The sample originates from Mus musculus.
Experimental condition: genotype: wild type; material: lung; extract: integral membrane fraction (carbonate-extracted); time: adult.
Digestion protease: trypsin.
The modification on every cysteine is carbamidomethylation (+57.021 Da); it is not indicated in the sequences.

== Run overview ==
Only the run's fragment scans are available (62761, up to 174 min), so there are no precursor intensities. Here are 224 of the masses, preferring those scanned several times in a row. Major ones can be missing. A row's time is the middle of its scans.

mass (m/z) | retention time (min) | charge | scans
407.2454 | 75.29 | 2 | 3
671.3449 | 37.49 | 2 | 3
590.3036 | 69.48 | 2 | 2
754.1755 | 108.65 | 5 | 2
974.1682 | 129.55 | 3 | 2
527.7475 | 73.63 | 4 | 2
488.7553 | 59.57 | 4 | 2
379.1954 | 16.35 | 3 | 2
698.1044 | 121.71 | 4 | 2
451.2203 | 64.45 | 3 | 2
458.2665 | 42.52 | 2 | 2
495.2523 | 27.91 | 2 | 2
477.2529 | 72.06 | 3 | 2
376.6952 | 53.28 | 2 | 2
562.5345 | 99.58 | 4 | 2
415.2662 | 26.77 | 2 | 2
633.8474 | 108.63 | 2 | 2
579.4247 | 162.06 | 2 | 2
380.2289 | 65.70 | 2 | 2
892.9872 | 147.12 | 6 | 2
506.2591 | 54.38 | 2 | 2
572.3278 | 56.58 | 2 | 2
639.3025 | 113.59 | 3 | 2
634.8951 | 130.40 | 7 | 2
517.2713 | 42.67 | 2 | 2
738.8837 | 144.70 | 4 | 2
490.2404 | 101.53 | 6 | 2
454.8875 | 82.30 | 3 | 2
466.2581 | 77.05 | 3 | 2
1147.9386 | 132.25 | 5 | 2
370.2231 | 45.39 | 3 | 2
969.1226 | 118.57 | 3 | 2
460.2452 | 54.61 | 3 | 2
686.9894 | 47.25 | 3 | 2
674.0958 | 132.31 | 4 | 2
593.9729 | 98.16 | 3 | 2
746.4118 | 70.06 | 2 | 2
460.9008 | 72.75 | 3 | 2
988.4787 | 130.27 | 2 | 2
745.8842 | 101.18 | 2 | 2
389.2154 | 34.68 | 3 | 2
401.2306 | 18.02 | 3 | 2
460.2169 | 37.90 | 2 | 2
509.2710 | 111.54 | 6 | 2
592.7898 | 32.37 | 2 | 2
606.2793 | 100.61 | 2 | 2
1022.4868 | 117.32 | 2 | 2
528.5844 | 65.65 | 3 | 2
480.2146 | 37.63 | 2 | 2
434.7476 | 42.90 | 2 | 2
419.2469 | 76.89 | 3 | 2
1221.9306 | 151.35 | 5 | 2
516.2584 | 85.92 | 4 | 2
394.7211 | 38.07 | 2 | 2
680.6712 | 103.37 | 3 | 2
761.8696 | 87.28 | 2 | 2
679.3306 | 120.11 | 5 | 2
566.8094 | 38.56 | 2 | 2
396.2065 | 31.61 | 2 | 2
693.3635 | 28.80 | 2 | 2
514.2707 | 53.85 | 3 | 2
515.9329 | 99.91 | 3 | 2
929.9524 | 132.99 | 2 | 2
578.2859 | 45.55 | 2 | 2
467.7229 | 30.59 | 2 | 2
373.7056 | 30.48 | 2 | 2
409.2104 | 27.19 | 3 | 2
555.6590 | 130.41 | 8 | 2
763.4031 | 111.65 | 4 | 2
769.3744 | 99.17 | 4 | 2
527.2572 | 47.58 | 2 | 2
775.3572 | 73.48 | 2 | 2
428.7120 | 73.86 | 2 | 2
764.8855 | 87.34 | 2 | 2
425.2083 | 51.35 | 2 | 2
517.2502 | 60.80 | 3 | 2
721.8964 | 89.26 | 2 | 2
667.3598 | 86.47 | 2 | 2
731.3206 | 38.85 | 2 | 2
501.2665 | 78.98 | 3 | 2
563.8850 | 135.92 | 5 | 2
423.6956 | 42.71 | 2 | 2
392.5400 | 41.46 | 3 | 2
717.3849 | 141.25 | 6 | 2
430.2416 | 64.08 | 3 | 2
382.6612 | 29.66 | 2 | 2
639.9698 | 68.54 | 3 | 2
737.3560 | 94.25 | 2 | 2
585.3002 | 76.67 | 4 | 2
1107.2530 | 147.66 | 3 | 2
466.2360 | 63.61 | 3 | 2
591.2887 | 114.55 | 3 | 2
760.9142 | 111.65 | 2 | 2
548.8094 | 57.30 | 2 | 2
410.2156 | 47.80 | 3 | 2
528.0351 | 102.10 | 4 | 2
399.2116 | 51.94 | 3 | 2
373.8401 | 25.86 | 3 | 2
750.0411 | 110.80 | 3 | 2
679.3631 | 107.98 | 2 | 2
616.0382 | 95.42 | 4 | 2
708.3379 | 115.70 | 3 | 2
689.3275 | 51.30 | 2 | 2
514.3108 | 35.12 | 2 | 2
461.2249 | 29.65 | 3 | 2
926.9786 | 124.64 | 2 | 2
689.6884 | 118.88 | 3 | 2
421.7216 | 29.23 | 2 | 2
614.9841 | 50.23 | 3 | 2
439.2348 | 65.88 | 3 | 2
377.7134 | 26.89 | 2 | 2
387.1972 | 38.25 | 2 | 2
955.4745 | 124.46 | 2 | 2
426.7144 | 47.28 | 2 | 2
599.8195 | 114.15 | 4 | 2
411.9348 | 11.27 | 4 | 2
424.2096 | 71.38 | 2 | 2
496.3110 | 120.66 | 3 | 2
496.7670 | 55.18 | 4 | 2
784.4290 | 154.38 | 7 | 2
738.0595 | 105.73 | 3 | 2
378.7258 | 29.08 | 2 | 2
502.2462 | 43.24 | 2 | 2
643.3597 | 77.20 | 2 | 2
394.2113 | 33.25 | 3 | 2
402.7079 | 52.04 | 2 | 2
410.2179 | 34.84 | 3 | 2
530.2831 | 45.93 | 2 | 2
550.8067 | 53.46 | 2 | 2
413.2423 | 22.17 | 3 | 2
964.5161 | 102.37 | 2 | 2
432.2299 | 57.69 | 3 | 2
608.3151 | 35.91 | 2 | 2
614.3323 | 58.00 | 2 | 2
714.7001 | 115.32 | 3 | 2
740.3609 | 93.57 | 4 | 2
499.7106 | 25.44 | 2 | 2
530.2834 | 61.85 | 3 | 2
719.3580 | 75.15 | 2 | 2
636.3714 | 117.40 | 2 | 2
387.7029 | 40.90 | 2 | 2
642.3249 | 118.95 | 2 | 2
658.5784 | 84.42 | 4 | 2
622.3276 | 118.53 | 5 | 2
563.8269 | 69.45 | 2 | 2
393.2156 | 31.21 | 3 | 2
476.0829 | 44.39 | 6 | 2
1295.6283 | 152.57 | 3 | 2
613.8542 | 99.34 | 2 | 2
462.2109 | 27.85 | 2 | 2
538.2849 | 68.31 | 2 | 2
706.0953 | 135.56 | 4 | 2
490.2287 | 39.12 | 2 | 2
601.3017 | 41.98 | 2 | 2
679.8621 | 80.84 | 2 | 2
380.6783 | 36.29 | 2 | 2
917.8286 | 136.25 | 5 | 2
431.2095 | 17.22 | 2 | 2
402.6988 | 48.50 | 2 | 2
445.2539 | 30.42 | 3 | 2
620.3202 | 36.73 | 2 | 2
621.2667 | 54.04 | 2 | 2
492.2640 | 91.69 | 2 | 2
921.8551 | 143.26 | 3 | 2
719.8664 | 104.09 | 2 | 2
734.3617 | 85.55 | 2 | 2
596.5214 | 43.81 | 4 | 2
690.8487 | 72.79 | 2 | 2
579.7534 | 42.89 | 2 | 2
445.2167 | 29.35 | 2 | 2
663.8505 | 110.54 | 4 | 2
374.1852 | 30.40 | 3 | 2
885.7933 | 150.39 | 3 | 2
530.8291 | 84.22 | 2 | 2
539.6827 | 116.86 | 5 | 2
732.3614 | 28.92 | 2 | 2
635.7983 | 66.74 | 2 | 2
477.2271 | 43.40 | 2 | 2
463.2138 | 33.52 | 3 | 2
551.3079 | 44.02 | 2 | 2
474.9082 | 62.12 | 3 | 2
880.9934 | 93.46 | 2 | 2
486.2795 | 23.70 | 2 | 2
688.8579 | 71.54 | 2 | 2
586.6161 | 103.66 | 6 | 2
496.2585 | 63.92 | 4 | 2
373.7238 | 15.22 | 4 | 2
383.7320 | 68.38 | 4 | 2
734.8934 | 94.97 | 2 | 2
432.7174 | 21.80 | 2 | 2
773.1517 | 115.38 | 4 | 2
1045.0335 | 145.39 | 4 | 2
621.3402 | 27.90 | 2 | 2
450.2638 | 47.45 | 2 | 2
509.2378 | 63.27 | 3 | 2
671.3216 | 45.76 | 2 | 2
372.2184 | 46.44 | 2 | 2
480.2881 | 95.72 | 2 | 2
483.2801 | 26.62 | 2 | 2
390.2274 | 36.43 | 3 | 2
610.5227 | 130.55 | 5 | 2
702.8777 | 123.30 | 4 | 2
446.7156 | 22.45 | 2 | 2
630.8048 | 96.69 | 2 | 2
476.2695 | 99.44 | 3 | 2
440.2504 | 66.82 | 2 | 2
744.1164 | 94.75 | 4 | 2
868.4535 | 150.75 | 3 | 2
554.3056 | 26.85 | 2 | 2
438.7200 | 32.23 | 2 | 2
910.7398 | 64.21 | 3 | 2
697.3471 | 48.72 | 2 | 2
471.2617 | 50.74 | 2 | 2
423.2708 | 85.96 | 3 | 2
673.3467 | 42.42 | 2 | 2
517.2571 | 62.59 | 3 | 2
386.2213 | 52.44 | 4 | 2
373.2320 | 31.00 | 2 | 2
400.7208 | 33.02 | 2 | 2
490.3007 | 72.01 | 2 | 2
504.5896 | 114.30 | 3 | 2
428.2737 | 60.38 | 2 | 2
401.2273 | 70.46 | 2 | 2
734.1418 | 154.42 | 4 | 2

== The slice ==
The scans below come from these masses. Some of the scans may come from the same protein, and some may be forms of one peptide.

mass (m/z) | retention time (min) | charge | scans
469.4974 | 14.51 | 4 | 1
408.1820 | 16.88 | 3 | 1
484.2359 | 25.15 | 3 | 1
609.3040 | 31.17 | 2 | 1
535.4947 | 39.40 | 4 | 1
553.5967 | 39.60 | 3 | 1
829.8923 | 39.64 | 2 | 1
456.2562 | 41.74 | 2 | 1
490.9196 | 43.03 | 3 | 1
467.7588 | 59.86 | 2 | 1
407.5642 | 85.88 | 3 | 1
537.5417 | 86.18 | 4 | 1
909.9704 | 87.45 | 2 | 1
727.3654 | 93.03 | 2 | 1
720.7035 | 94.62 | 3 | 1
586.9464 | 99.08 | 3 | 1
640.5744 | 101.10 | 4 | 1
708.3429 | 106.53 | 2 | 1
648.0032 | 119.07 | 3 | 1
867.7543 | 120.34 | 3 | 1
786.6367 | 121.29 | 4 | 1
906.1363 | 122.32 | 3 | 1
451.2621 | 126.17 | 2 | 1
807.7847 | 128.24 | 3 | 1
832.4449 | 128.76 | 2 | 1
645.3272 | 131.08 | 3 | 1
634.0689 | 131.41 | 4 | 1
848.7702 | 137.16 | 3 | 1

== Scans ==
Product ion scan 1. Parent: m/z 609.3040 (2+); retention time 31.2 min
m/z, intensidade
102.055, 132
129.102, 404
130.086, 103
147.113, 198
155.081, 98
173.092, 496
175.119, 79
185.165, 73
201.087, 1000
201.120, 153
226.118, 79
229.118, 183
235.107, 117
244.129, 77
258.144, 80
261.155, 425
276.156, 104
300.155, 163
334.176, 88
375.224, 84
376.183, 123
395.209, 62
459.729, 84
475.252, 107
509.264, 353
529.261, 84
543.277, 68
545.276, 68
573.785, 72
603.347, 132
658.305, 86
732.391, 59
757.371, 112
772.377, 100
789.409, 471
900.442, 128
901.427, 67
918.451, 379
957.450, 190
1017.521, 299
Sequences that fit:
1) AEVEGEKVDNK, probability 99%
Source protein: Mitochondrial proton/calcium exchanger protein (Letm1, Q9Z2I0)
Annotated peaks: 147.113: y1+; 261.155: y2+; 376.183: y3+; 475.252: y4+; 603.347: y5+; 732.391: y6+; 789.409: y7+; 395.209: y7++; 918.451: y8+; 459.729: y8++; 1017.521: y9+; 509.264: y9++; 573.785: y10++; 201.087: b2+; 300.155: b3+; 957.450: b9+; 129.102: y1-H2O+; 130.086: y1-NH3+; 244.129: y2-NH3+; 772.377: y7-NH3+; 900.442: y8-H2O+; 901.427: y8-NH3+; 173.092: a2+; 229.118: int(EV); 258.144: int(EK); 102.055: Imm-E

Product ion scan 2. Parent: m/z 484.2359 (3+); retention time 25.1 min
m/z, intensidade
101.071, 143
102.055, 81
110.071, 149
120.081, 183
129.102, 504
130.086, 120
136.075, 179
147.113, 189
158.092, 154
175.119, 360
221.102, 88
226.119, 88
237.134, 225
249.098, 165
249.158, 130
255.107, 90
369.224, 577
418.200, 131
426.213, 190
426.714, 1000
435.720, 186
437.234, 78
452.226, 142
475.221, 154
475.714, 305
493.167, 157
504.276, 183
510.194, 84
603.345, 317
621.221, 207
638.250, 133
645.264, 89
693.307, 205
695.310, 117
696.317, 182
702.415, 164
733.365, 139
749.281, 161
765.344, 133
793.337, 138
Sequences that fit:
1) (-17.03)-QHEDQQVVNKDK, probability 99%
Source protein: Erbin (Erbin, Q80TH2)
Annotated peaks: 147.113: y1+; 504.276: y4+; 603.345: y5+; 702.415: y6+; 249.098: b2+; 493.167: b4+; 621.221: b5+; 749.281: b6+; 129.102: y1-H2O+; 130.086: y1-NH3+; 221.102: a2+; 510.194: int(HEDQ); 101.071: Imm-Q; 102.055: Imm-E; 110.071: Imm-H

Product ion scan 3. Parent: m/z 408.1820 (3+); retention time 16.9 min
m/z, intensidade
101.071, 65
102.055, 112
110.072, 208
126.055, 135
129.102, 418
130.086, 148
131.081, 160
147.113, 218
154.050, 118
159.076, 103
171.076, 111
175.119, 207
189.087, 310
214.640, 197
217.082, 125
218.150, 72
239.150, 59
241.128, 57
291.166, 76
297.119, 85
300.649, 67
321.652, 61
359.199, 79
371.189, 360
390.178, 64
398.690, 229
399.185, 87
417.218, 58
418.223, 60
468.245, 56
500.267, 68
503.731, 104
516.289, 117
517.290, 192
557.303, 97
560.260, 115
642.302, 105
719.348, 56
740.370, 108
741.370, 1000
Sequences that fit:
1) SESAENHSYAK, probability 99%
Source protein: Erbin (Erbin, Q80TH2)
Annotated peaks: 147.113: y1+; 218.150: y2+; 468.245: y4+; 719.348: y6+; 503.731: y9++; 217.082: b2+; 129.102: y1-H2O+; 130.086: y1-NH3+; 189.087: a2+; 102.055: Imm-E; 110.072: Imm-H

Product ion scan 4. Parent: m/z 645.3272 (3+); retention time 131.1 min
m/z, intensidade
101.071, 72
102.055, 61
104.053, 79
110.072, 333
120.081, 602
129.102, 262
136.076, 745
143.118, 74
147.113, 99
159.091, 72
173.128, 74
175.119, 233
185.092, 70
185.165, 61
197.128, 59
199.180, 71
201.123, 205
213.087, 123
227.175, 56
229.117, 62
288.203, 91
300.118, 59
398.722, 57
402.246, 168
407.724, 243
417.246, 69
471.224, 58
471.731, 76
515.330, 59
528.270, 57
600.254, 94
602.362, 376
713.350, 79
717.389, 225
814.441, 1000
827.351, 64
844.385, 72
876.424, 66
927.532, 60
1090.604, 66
Sequences that fit:
1) IDENQLMYLPDSIGGLR, probability 99%
Source protein: Erbin (Erbin, Q80TH2)
Annotated peaks: 175.119: y1+; 288.203: y2+; 402.246: y4+; 515.330: y5+; 602.362: y6+; 717.389: y7+; 814.441: y8+; 407.724: y8++; 927.532: y9+; 229.117: b2+; 713.350: b6+; 844.385: b7+; 398.722: y8-H2O++; 201.123: a2+; 185.092: int(PD-CO); 213.087: int(PD); 300.118: int(PDS); 101.071: Imm-Q; 102.055: Imm-E; 104.053: Imm-M; 136.076: Imm-Y

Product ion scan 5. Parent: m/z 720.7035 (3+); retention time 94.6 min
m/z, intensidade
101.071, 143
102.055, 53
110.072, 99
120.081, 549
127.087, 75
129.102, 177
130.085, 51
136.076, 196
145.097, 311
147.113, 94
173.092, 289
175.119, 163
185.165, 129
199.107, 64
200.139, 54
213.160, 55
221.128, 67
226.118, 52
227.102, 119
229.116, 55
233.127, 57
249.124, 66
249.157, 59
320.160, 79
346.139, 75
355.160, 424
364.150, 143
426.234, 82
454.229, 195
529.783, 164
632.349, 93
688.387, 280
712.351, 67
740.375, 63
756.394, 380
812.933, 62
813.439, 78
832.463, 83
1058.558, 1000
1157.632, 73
Sequences that fit:
1) TAFTDLPEQVPESISNQKR, probability 99%
Source protein: Beta-1-syntrophin (Sntb1, Q99L88)
Annotated peaks: 175.119: y1+; 632.349: y5+; 832.463: y7+; 1058.558: y9+; 529.783: y9++; 1157.632: y10+; 756.394: y13++; 812.933: y14++; 173.092: b2+; 320.160: b3+; 145.097: a2+; 199.107: int(PE-CO); 221.128: int(FT-CO); 227.102: int(PE); 229.116: int(DL); 249.124: int(FT); 346.139: int(FTD-H2O); 355.160: int(PEQ); 364.150: int(FTD); 454.229: int(PEQV); 101.071: Imm-Q; 102.055: Imm-E; 120.081: Imm-F; 813.439: y14++ M+1

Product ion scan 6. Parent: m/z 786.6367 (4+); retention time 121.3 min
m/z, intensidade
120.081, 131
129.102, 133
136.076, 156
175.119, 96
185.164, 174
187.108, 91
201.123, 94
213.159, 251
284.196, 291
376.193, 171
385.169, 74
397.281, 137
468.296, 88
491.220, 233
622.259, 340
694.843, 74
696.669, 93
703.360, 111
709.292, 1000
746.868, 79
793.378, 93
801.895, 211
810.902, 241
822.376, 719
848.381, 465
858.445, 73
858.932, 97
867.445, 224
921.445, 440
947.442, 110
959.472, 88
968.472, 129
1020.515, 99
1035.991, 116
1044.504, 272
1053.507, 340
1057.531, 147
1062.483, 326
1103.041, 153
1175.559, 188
Sequences that fit:
1) QIHEEEIRELQSQISDTSVVLSMDNSR, probability 99%
Source protein: Keratin, type II cytoskeletal 8 (Krt8, P11679) (or a close relative)
Annotated peaks: 175.119: y1+; 376.193: y3+; 491.220: y4+; 622.259: y5+; 709.292: y6+; 822.376: y7+; 921.445: y8+; 1020.515: y9+; 703.360: b11++; 746.868: b12++; 810.902: b13++; 867.445: b14++; 968.472: b16++; 694.843: b11-NH3++; 801.895: b13-H2O++; 858.445: b14-H2O++; 858.932: b14-NH3++; 959.472: b16-H2O++; 1053.507: b18-H2O++; 1103.041: b19-H2O++; 185.164: int(VL-CO); 187.108: int(SV); 201.123: int(IS); 213.159: int(VL)

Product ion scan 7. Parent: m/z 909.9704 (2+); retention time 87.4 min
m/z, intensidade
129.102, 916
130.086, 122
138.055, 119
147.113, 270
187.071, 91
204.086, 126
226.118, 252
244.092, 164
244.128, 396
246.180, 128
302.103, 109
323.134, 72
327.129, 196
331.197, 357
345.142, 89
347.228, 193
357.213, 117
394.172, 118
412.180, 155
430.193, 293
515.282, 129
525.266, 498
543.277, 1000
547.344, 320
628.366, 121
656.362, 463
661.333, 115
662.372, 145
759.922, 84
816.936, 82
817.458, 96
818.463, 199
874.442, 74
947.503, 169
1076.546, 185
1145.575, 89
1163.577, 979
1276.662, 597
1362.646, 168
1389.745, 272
Sequences that fit:
1) ADDKLISEEGVDSLTVK, probability 99%
Source protein: Mitochondrial proton/calcium exchanger protein (Letm1, Q9Z2I0)
Annotated peaks: 147.113: y1+; 246.180: y2+; 347.228: y3+; 547.344: y5+; 662.372: y6+; 818.463: y8+; 947.503: y9+; 1076.546: y10+; 1163.577: y11+; 1276.662: y12+; 1389.745: y13+; 816.936: y15++; 874.442: y16++; 187.071: b2+; 430.193: b4+; 543.277: b5+; 656.362: b6+; 129.102: y1-H2O+; 130.086: y1-NH3+; 1145.575: y11-H2O+; 412.180: b4-H2O+; 525.266: b5-H2O+; 515.282: a5+; 628.366: a6+; 244.128: int(DK); 357.213: int(DKL)

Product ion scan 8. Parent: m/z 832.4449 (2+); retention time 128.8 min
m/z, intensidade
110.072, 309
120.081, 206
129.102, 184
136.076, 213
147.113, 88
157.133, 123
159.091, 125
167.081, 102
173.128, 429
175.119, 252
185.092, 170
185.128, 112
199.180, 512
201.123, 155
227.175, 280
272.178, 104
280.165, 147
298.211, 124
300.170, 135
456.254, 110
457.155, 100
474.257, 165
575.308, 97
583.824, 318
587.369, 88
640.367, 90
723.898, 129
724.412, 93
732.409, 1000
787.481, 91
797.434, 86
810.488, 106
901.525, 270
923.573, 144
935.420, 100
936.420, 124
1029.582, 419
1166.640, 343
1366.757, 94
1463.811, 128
Sequences that fit: not identified

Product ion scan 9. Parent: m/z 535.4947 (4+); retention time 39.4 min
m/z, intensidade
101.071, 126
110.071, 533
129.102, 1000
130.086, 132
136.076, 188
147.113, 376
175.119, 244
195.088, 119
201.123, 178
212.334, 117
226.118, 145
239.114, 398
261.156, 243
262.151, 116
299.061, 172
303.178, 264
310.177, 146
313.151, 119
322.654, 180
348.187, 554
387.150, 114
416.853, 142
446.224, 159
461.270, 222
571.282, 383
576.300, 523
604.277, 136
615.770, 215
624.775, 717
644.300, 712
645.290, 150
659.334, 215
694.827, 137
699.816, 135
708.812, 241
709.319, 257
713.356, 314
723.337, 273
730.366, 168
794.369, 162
Sequences that fit:
1) HTHIDKPDCSGPAM(+15.99)DISNK, probability 99%
Source protein: Transmembrane 9 superfamily member 2 (Tm9sf2, P58021)
Annotated peaks: 147.113: y1+; 261.156: y2+; 348.187: y3+; 461.270: y4+; 576.300: y5+; 723.337: y6+; 794.369: y7+; 239.114: b2+; 604.277: b5+; 624.775: b11++; 416.853: b11+++; 708.812: b13++; 129.102: y1-H2O+; 130.086: y1-NH3+; 659.334: y6-CH4SO+; 615.770: b11-H2O++; 699.816: b13-H2O++; 201.123: int(IS); 226.118: int(GPA); 313.151: int(SGPA); 110.071: Imm-H; 709.319: b13++ M+1

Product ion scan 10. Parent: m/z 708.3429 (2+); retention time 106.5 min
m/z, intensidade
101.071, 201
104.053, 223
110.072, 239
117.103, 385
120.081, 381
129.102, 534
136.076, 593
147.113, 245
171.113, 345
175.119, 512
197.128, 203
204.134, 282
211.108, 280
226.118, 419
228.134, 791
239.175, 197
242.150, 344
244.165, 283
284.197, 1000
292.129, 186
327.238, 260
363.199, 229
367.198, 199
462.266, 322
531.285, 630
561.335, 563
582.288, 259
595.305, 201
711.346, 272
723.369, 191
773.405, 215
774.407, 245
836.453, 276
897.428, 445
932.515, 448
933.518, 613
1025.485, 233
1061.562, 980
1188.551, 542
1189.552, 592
Sequences that fit:
1) VQYQWYLMER, probability 99%
Source protein: NADH dehydrogenase [ubiquinone] 1 alpha subcomplex subunit 1 (Ndufa1, O35683)
Annotated peaks: 175.119: y1+; 711.346: y5+; 897.428: y6+; 1025.485: y7+; 1188.551: y8+; 228.134: b2+; 211.108: b2-NH3+; 363.199: a3+; 101.071: Imm-Q; 104.053: Imm-M; 136.076: Imm-Y; 1189.552: y8+ M+1
Likely co-fragmented peptide: KTESIDVMDAVGSNIVVSTR, 3+, precursor 707.70. Ions: 462.266: y4+; 561.335: y5+; 773.405: b7+; 932.515: y9+

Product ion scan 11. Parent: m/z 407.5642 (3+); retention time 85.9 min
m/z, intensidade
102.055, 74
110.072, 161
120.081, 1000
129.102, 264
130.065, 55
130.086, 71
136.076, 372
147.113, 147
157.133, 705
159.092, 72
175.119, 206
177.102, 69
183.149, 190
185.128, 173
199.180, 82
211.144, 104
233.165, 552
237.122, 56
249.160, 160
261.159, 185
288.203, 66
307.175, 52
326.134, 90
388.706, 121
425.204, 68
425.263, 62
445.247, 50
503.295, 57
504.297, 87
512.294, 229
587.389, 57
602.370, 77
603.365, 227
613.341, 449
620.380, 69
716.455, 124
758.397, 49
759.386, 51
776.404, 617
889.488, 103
Sequences that fit:
1) ALFLYTSHLR, probability 99%
Source protein: Antiviral innate immune response receptor RIG-I (Rigi, Q6Q899)
Annotated peaks: 175.119: y1+; 288.203: y2+; 425.263: y3+; 512.294: y4+; 613.341: y5+; 307.175: y5++; 776.404: y6+; 388.706: y6++; 889.488: y7+; 445.247: y7++; 185.128: b2+; 758.397: y6-H2O+; 157.133: a2+; 233.165: int(LF-CO); 261.159: int(LF); 110.072: Imm-H; 120.081: Imm-F; 136.076: Imm-Y

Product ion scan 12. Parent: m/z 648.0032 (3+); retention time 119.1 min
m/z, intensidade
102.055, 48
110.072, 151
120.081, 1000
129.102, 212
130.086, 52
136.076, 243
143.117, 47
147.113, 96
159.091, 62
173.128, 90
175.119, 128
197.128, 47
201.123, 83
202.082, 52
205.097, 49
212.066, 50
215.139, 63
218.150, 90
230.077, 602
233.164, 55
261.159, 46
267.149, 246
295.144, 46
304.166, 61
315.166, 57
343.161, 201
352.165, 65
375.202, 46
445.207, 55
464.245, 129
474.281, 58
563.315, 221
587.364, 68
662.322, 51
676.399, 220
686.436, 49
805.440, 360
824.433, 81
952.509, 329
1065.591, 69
Sequences that fit:
1) FFGFVALNKDDEELVAK, probability 90%
Source protein: Calcium homeostasis modulator protein 2 (Calhm2, Q8VEC4)
Annotated peaks: 147.113: y1+; 218.150: y2+; 824.433: y15++; 295.144: b2+; 352.165: b3+; 129.102: y1-H2O+; 130.086: y1-NH3+; 201.123: y2-NH3+; 267.149: a2+; 304.166: int(GFV); 375.202: int(GFVA); 102.055: Imm-E; 120.081: Imm-F

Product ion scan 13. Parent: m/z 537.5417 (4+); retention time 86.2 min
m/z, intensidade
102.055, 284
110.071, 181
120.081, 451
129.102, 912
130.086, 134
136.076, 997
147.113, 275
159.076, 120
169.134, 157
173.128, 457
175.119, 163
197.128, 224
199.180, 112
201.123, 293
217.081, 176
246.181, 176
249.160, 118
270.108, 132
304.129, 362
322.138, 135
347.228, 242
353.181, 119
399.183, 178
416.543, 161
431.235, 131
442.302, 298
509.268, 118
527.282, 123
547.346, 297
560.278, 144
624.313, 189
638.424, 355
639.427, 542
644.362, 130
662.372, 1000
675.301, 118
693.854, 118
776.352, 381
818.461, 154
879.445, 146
Against scan 7, this peptide measures about 328.21 Da heavier. The peaks in common include scan 7's y1+, y2+, y3+, y5+, y6+ and y8+.
Sequences that fit:
1) SIKADDKLISEEGVDSLTVK, probability 90%
Source protein: Mitochondrial proton/calcium exchanger protein (Letm1, Q9Z2I0)
Annotated peaks: 147.113: y1+; 246.181: y2+; 347.228: y3+; 547.346: y5+; 662.372: y6+; 818.461: y8+; 201.123: b2+; 693.854: b13++; 129.102: y1-H2O+; 130.086: y1-NH3+; 442.302: y4-H2O+; 644.362: y6-H2O+; 173.128: a2+; 102.055: Imm-E
Likely co-fragmented peptide: ELQVGIPVTDEAGQR, 3+, precursor 537.95. Ions: 175.119: y1+; 431.235: y4+; 527.282: b5+; 560.278: y5+; 675.301: y6+; 776.352: y7+

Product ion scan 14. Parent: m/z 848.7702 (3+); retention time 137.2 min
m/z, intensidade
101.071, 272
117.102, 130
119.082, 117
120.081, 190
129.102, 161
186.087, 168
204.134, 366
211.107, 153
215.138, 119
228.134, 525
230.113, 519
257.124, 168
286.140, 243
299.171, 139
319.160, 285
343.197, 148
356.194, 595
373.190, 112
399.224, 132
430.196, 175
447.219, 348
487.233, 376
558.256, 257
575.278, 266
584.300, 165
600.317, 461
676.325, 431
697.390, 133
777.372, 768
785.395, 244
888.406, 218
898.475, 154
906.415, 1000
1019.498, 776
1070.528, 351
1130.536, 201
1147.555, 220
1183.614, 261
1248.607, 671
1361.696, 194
Sequences that fit:
1) VQQMIGQIDGLITQLETTQQDGK, probability 99%
Source protein: Mitochondrial proton/calcium exchanger protein (Letm1, Q9Z2I0)
Annotated peaks: 204.134: y2+; 319.160: y3+; 447.219: y4+; 575.278: y5+; 676.325: y6+; 777.372: y7+; 906.415: y8+; 1019.498: y9+; 1147.555: y10+; 1248.607: y11+; 1361.696: y12+; 228.134: b2+; 356.194: b3+; 487.233: b4+; 600.317: b5+; 785.395: b7+; 898.475: b8+; 1070.528: b10+; 1183.614: b11+; 129.102: y1-H2O+; 430.196: y4-NH3+; 558.256: y5-NH3+; 888.406: y8-H2O+; 1130.536: y10-NH3+; 211.107: b2-NH3+; 186.087: int(GQ); 215.138: int(IT); 230.113: int(TQ); 257.124: int(QQ); 286.140: int(IDG); 299.171: int(IGQ); 343.197: int(ITQ); 373.190: int(QMI); 399.224: int(IDGL); 101.071: Imm-Q

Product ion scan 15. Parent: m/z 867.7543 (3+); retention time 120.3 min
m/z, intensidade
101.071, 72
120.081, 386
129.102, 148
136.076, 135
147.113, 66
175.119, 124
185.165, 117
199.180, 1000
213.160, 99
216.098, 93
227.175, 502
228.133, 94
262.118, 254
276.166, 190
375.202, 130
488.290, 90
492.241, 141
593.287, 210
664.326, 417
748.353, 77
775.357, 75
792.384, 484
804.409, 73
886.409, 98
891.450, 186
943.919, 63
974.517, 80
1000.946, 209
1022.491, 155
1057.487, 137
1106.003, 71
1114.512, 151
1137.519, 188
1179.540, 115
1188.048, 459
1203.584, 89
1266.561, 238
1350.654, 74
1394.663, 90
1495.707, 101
Sequences that fit:
1) IIFNLNDFETKEDMVQATSETR, probability 99%
Source protein: Integrin alpha-2 (Itga2, Q62469)
Annotated peaks: 175.119: y1+; 276.166: y2+; 492.241: y4+; 593.287: y5+; 664.326: y6+; 792.384: y7+; 891.450: y8+; 1022.491: y9+; 1137.519: y10+; 1266.561: y11+; 1394.663: y12+; 1495.707: y13+; 748.353: y13++; 886.409: y15++; 943.919: y16++; 1000.946: y17++; 1057.487: y18++; 1114.512: y19++; 1188.048: y20++; 227.175: b2+; 488.290: b4+; 775.357: y7-NH3+; 1106.003: y19-NH3++; 1179.540: y20-NH3++; 199.180: a2+; 228.133: int(NL); 262.118: int(FN); 375.202: int(IFN); 101.071: Imm-Q; 120.081: Imm-F

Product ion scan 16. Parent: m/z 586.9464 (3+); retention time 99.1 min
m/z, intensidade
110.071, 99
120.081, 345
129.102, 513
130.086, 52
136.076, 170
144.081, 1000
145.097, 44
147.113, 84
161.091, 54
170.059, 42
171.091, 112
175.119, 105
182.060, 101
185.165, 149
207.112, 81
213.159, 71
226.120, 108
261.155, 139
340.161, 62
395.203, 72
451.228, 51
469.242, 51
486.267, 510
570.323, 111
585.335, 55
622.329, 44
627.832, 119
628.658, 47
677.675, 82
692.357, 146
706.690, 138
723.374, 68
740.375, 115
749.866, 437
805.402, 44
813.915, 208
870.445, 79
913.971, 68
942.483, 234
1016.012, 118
Sequences that fit: unassigned

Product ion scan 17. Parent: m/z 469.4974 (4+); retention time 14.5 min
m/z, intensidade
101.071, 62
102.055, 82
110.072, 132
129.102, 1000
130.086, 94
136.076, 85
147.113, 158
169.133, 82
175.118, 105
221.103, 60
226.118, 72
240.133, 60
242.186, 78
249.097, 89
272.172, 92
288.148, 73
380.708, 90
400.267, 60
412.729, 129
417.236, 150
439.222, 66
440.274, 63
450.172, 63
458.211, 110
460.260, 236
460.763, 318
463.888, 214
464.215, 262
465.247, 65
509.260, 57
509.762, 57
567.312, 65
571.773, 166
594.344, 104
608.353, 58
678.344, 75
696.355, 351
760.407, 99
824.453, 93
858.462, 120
Sequences that fit:
1) DSQHKPQPVPDKENKK, probability 60%
2) something else, probability 40%
Source protein: Antiviral innate immune response receptor RIG-I (Rigi, Q6Q899), if the peptide is right
Annotated peaks: 147.113: y1+; 858.462: y7+; 509.260: b9++; 129.102: y1-H2O+; 130.086: y1-NH3+; 450.172: b4-H2O+; 465.247: p-NH3++++; 101.071: Imm-Q; 102.055: Imm-E; 110.072: Imm-H; 509.762: b9++ M+1

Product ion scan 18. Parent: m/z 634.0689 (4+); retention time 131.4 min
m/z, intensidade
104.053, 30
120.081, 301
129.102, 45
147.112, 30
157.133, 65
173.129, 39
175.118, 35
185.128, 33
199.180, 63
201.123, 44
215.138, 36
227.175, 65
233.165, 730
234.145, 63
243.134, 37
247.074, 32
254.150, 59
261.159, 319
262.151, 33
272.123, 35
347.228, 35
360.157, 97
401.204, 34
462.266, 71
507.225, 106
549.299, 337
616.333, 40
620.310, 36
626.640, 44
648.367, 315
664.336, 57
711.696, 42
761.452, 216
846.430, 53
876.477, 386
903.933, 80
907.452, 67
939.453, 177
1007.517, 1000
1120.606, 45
Sequences that fit:
1) ASLEAAIADAEQRGEM(+15.99)AIKDAQTK, probability 90%
Source protein: Keratin, type II cytoskeletal 8 (Krt8, P11679) (or a close relative)
Annotated peaks: 147.112: y1+; 846.430: y15++; 903.933: y16++; 939.453: y17++; 626.640: y17+++; 664.336: y18+++; 711.696: y20+++; 401.204: b4+; 129.102: y1-H2O+; 907.452: y17-CH4SO++; 254.150: b3-H2O+; 104.053: Imm-M
Likely co-fragmented peptide: FIMDLVSSLSR, 2+, precursor 634.34. Ions: 175.118: y1+; 261.159: b2+; 262.151: y2+; 462.266: y4+; 507.225: b4+; 549.299: y5+; 620.310: b5+; 648.367: y6+; 761.452: y7+; 876.477: y8+; 1007.517: y9+; 1120.606: y10+

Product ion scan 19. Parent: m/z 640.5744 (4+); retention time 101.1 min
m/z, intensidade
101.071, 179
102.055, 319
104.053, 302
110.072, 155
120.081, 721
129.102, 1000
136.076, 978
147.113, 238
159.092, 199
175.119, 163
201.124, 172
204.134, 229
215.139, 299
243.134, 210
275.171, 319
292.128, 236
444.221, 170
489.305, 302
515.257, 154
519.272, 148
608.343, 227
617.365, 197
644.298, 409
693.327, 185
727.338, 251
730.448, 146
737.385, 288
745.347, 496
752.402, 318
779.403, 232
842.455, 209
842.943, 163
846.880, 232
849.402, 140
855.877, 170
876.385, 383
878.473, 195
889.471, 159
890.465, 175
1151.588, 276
Sequences that fit:
1) SRAEAETMYQIKYEELQTLAGK, probability 99%
Source protein: Keratin, type II cytoskeletal 8 (Krt8, P11679) (or a close relative)
Annotated peaks: 147.113: y1+; 204.134: y2+; 275.171: y3+; 489.305: y5+; 617.365: y6+; 730.448: y7+; 1151.588: y10+; 842.455: y14++; 444.221: b4+; 515.257: b5+; 644.298: b6+; 745.347: b7+; 876.385: b8+; 129.102: y1-H2O+; 752.402: y13-NH3++; 727.338: b7-H2O+; 215.139: int(TL); 243.134: int(EL); 292.128: int(YQ); 101.071: Imm-Q; 102.055: Imm-E; 104.053: Imm-M; 136.076: Imm-Y

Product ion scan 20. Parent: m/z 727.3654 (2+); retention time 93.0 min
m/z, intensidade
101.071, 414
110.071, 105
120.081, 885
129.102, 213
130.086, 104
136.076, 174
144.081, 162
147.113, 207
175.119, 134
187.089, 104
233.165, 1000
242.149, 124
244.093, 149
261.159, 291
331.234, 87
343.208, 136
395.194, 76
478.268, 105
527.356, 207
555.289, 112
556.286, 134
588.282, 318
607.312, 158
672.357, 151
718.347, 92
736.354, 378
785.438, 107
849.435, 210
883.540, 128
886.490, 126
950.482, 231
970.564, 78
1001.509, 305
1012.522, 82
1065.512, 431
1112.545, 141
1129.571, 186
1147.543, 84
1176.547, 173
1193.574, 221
Sequences that fit:
1) FLQDTIEEM(+15.99)ALK, probability 99%
Source protein: Mitochondrial proton/calcium exchanger protein (Letm1, Q9Z2I0)
Annotated peaks: 147.113: y1+; 331.234: y3+; 478.268: y4+; 607.312: y5+; 736.354: y6+; 849.435: y7+; 950.482: y8+; 1065.512: y9+; 1193.574: y10+; 261.159: b2+; 129.102: y1-H2O+; 130.086: y1-NH3+; 672.357: y6-CH4SO+; 785.438: y7-CH4SO+; 886.490: y8-CH4SO+; 1001.509: y9-CH4SO+; 1129.571: y10-CH4SO+; 588.282: y10-H2O++; 233.165: a2+; 242.149: int(LQ); 244.093: int(QD); 101.071: Imm-Q; 120.081: Imm-F

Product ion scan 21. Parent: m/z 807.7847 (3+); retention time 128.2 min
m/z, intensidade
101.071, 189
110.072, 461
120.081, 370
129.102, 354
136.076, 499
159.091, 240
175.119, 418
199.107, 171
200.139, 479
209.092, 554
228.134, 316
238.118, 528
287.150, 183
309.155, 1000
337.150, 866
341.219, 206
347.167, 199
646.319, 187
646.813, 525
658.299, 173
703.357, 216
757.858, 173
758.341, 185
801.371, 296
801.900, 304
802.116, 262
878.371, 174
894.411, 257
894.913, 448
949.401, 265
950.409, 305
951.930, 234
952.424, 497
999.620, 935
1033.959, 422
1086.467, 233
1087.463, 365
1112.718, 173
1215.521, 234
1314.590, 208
Sequences that fit:
1) QWLDLHLHHEIPTSLLILSR, probability 60%
2) something else, probability 40%
Source protein: Mitochondrial proton/calcium exchanger protein (Letm1, Q9Z2I0), if the peptide is right
Annotated peaks: 175.119: y1+; 999.620: y9+; 1112.718: y10+; 646.319: b10-H2O++; 646.813: b10-NH3++; 703.357: b11-NH3++; 801.900: b13-H2O++; 101.071: a1+; 287.150: a2+; 802.116: p-NH3+++; 110.072: Imm-H; 159.091: Imm-W
Likely co-fragmented peptide: EPGAYDWSSIVQHACELEGDR, 3+, precursor 807.03. Ions: 347.167: y3+; 878.371: y7+; 949.401: y8+; 1086.467: y9+

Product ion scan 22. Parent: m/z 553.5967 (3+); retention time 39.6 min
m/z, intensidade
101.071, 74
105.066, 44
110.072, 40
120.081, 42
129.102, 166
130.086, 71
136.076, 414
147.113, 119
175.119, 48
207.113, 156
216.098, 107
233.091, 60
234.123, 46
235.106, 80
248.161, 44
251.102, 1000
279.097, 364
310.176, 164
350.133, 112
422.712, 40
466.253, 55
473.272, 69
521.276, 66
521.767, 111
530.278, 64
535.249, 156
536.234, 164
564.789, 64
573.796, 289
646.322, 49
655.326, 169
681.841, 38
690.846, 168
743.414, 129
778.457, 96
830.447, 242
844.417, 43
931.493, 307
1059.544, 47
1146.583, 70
Sequences that fit:
1) DYAYSQTSGGRPGATK, probability 99%
Source protein: Integrin alpha-2 (Itga2, Q62469)
Annotated peaks: 147.113: y1+; 248.161: y2+; 473.272: y5+; 743.414: y8+; 830.447: y9+; 931.493: y10+; 466.253: y10++; 1059.544: y11+; 530.278: y11++; 1146.583: y12+; 573.796: y12++; 655.326: y13++; 690.846: y14++; 279.097: b2+; 350.133: b3+; 129.102: y1-H2O+; 130.086: y1-NH3+; 521.276: y11-H2O++; 521.767: y11-NH3++; 564.789: y12-H2O++; 646.322: y13-H2O++; 681.841: y14-H2O++; 251.102: a2+; 207.113: int(YA-CO); 216.098: int(SQ); 235.106: int(YA); 101.071: Imm-Q; 136.076: Imm-Y

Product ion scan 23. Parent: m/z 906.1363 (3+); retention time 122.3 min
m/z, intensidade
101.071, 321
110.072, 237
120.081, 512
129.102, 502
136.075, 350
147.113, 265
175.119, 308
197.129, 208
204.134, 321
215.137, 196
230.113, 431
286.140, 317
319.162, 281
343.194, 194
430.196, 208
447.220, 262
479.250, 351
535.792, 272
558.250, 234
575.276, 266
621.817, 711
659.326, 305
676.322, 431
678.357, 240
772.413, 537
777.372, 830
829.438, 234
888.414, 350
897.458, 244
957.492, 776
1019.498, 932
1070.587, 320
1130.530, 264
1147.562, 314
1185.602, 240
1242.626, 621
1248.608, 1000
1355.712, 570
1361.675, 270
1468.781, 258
Relative to scan 14, this peptide measures about 172.10 Da heavier. The peaks in common include that scan's y4+, y5+, y6+, y7+, y9+, y10+, y11+ and y12+. Shifted by that mass: that scan's b4+ to 659.326 (b5+ here), b5+ to 772.413 (b6+ here), b7+ to 957.492 (b8+ here), b8+ to 1070.587 (b9+ here), b10+ to 1242.626 (b11+ here).
Sequences that fit:
1) RVQQM(+15.99)IGQIDGLITQLETTQQDGK, probability 99%
Source protein: Mitochondrial proton/calcium exchanger protein (Letm1, Q9Z2I0)
Annotated peaks: 147.113: y1+; 204.134: y2+; 319.162: y3+; 447.220: y4+; 575.276: y5+; 676.322: y6+; 777.372: y7+; 1019.498: y9+; 1147.562: y10+; 1248.608: y11+; 1361.675: y12+; 659.326: b5+; 772.413: b6+; 829.438: b7+; 957.492: b8+; 479.250: b8++; 1070.587: b9+; 535.792: b9++; 1185.602: b10+; 1242.626: b11+; 621.817: b11++; 1355.712: b12+; 678.357: b12++; 1468.781: b13+; 129.102: y1-H2O+; 430.196: y4-NH3+; 558.250: y5-NH3+; 888.414: y8-H2O+; 1130.530: y10-NH3+; 120.081: b2-NH3++; 197.129: int(IT-H2O); 215.137: int(IT); 230.113: int(TQ); 286.140: int(IDG); 343.194: int(ITQ); 101.071: Imm-Q

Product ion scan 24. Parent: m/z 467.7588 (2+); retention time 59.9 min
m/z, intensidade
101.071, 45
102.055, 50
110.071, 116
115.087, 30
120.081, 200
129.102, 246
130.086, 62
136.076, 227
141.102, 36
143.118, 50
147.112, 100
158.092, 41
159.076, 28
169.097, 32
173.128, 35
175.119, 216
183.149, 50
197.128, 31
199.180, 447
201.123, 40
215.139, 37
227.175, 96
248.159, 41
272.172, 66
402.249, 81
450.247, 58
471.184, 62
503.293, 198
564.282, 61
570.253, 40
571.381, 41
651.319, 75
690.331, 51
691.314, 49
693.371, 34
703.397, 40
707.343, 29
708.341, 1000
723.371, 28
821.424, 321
Sequences that fit:
1) ILGSNGAFR, probability 99%
Source protein: Integrin alpha-2 (Itga2, Q62469)
Annotated peaks: 175.119: y1+; 450.247: y4+; 564.282: y5+; 651.319: y6+; 708.341: y7+; 821.424: y8+; 227.175: b2+; 158.092: y1-NH3+; 690.331: y7-H2O+; 691.314: y7-NH3+; 199.180: a2+; 120.081: Imm-F

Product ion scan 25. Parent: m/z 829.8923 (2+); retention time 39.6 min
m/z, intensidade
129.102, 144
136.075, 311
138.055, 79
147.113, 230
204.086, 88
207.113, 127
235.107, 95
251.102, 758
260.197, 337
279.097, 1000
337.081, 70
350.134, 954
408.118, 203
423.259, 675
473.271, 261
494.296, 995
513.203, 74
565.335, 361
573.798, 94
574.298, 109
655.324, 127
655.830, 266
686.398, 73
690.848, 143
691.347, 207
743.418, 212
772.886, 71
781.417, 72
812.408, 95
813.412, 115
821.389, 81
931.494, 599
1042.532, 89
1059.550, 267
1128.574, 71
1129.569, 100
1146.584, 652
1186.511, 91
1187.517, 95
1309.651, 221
The same neutral mass as scan 22, in a different charge state and at about the same time. Shared peaks include scan 22's y5+, y8+, y10+, y11+, y12+, y12++, y13++ and y14++.
Sequences that fit:
1) DYAYSQTSGGRPGATK, probability 99%
Source protein: Integrin alpha-2 (Itga2, Q62469)
Annotated peaks: 147.113: y1+; 473.271: y5+; 686.398: y7+; 743.418: y8+; 931.494: y10+; 1059.550: y11+; 1146.584: y12+; 573.798: y12++; 1309.651: y13+; 655.324: y13++; 690.848: y14++; 279.097: b2+; 350.134: b3+; 513.203: b4+; 1186.511: b11+; 129.102: y1-H2O+; 813.412: y9-NH3+; 1042.532: y11-NH3+; 1128.574: y12-H2O+; 1129.569: y12-NH3+; 251.102: a2+; 821.389: p-NH3++; 207.113: int(YA-CO); 235.107: int(YA); 136.075: Imm-Y; 574.298: y12++ M+1; 691.347: y14++ M+1; 1187.517: b11+ M+1

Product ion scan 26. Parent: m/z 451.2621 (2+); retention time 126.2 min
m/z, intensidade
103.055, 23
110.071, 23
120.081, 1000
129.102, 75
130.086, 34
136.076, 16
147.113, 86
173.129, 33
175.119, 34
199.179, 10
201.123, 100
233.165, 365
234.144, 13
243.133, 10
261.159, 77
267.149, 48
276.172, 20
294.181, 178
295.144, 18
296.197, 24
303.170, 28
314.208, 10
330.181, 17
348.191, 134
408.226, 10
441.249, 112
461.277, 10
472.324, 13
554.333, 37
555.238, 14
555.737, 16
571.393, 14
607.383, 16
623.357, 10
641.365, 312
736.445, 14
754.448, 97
Sequences that fit:
1) FLSLFFK, probability 99%
Source protein: Calcium homeostasis modulator protein 2 (Calhm2, Q8VEC4)
Annotated peaks: 147.113: y1+; 294.181: y2+; 441.249: y3+; 554.333: y4+; 641.365: y5+; 754.448: y6+; 261.159: b2+; 348.191: b3+; 461.277: b4+; 129.102: y1-H2O+; 130.086: y1-NH3+; 276.172: y2-H2O+; 623.357: y5-H2O+; 736.445: y6-H2O+; 330.181: b3-H2O+; 233.165: a2+; 173.129: int(LS-CO); 201.123: int(LS); 267.149: int(FF-CO); 295.144: int(FF); 296.197: int(LSL-H2O); 314.208: int(LSL); 408.226: int(LFF); 120.081: Imm-F

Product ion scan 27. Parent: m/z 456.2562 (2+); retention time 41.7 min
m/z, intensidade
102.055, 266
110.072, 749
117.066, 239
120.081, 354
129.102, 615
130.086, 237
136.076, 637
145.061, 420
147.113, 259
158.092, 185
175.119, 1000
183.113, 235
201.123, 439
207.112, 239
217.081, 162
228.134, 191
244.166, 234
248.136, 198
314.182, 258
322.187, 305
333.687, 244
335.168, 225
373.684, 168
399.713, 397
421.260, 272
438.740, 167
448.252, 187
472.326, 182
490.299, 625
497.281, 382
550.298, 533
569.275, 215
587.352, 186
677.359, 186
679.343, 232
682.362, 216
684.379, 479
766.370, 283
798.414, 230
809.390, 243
Sequences that fit:
1) LNGHTLTR, probability 99%
Source protein: Mitochondrial proton/calcium exchanger protein (Letm1, Q9Z2I0)
Annotated peaks: 175.119: y1+; 490.299: y4+; 314.182: y5++; 684.379: y6+; 798.414: y7+; 399.713: y7++; 228.134: b2+; 158.092: y1-NH3+; 333.687: y6-H2O++; 110.072: Imm-H

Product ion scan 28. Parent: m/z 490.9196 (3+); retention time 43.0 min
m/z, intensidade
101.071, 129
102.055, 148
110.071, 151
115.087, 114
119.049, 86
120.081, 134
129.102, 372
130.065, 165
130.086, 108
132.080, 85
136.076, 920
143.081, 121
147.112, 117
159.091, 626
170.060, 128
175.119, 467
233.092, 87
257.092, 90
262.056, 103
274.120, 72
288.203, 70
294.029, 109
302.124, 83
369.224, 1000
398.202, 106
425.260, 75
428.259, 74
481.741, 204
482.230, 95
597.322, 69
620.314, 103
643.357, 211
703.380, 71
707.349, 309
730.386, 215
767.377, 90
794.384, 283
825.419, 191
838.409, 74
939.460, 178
Sequences that fit:
1) YNTRPLNQDPPR, probability 90%
Source protein: Latent-transforming growth factor beta-binding protein 4 (Ltbp4, Q8K4G1)
Annotated peaks: 175.119: y1+; 369.224: y3+; 597.322: y10++; 101.071: Imm-Q; 136.076: Imm-Y

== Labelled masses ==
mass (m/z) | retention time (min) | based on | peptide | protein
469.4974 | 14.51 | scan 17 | DSQHKPQPVPDKENKK (uncertain) | Rigi, if the peptide is right
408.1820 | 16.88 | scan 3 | SESAENHSYAK | Erbin
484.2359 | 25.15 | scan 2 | (-17.03)-QHEDQQVVNKDK | Erbin
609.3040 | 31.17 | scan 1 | AEVEGEKVDNK | Letm1
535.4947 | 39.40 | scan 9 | HTHIDKPDCSGPAM(+15.99)DISNK | Tm9sf2
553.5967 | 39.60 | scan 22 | DYAYSQTSGGRPGATK | Itga2
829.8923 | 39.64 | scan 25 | DYAYSQTSGGRPGATK | Itga2
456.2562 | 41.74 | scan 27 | LNGHTLTR | Letm1
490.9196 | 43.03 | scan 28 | YNTRPLNQDPPR | Ltbp4
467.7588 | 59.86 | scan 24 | ILGSNGAFR | Itga2
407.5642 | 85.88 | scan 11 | ALFLYTSHLR | Rigi
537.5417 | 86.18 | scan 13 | SIKADDKLISEEGVDSLTVK | Letm1
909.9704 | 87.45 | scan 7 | ADDKLISEEGVDSLTVK | Letm1
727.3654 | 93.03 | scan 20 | FLQDTIEEM(+15.99)ALK | Letm1
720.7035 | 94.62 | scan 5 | TAFTDLPEQVPESISNQKR | Sntb1
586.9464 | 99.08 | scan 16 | unknown | -
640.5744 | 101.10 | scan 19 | SRAEAETMYQIKYEELQTLAGK | Krt8 (or a close relative)
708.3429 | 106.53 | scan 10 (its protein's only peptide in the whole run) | VQYQWYLMER | Ndufa1 (rests on one peptide)
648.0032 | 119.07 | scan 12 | FFGFVALNKDDEELVAK | Calhm2
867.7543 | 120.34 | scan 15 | IIFNLNDFETKEDMVQATSETR | Itga2
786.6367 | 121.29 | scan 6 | QIHEEEIRELQSQISDTSVVLSMDNSR | Krt8 (or a close relative)
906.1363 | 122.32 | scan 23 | RVQQM(+15.99)IGQIDGLITQLETTQQDGK | Letm1
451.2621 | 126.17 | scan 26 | FLSLFFK | Calhm2
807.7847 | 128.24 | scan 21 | QWLDLHLHHEIPTSLLILSR (uncertain) | Letm1, if the peptide is right
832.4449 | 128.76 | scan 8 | unknown | -
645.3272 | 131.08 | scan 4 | IDENQLMYLPDSIGGLR | Erbin
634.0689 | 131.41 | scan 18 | ASLEAAIADAEQRGEM(+15.99)AIKDAQTK | Krt8 (or a close relative)
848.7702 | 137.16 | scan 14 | VQQMIGQIDGLITQLETTQQDGK | Letm1

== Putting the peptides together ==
- Scans 1, 7, 13, 14, 20, 23 and 27: 7 peptides of Mitochondrial proton/calcium exchanger protein (Letm1, Q9Z2I0). These scans cover residues 185-192, 262-273, 353-372, 452-462 and 610-633 of its 738 residues. Scan 21 may belong here too.
- Scans 2, 3 and 4: 3 peptides of Erbin (Erbin, Q80TH2). These scans cover residues 283-299, 520-531 and 1011-1021 of its 1402 residues.
- Scans 6, 18 and 19: 3 peptides of Keratin, type II cytoskeletal 8 (Krt8, P11679). These scans cover residues 232-258, 280-301 and 335-358 of its 490 residues.
- Scans 12 and 26: 2 peptides of Calcium homeostasis modulator protein 2 (Calhm2, Q8VEC4). These scans cover residues 11-17 and 250-266 of its 323 residues.
- Scans 15, 22, 24 and 25: 3 peptides of Integrin alpha-2 (Itga2, Q62469). These scans cover residues 219-240, 258-273 and 601-609 of its 1178 residues.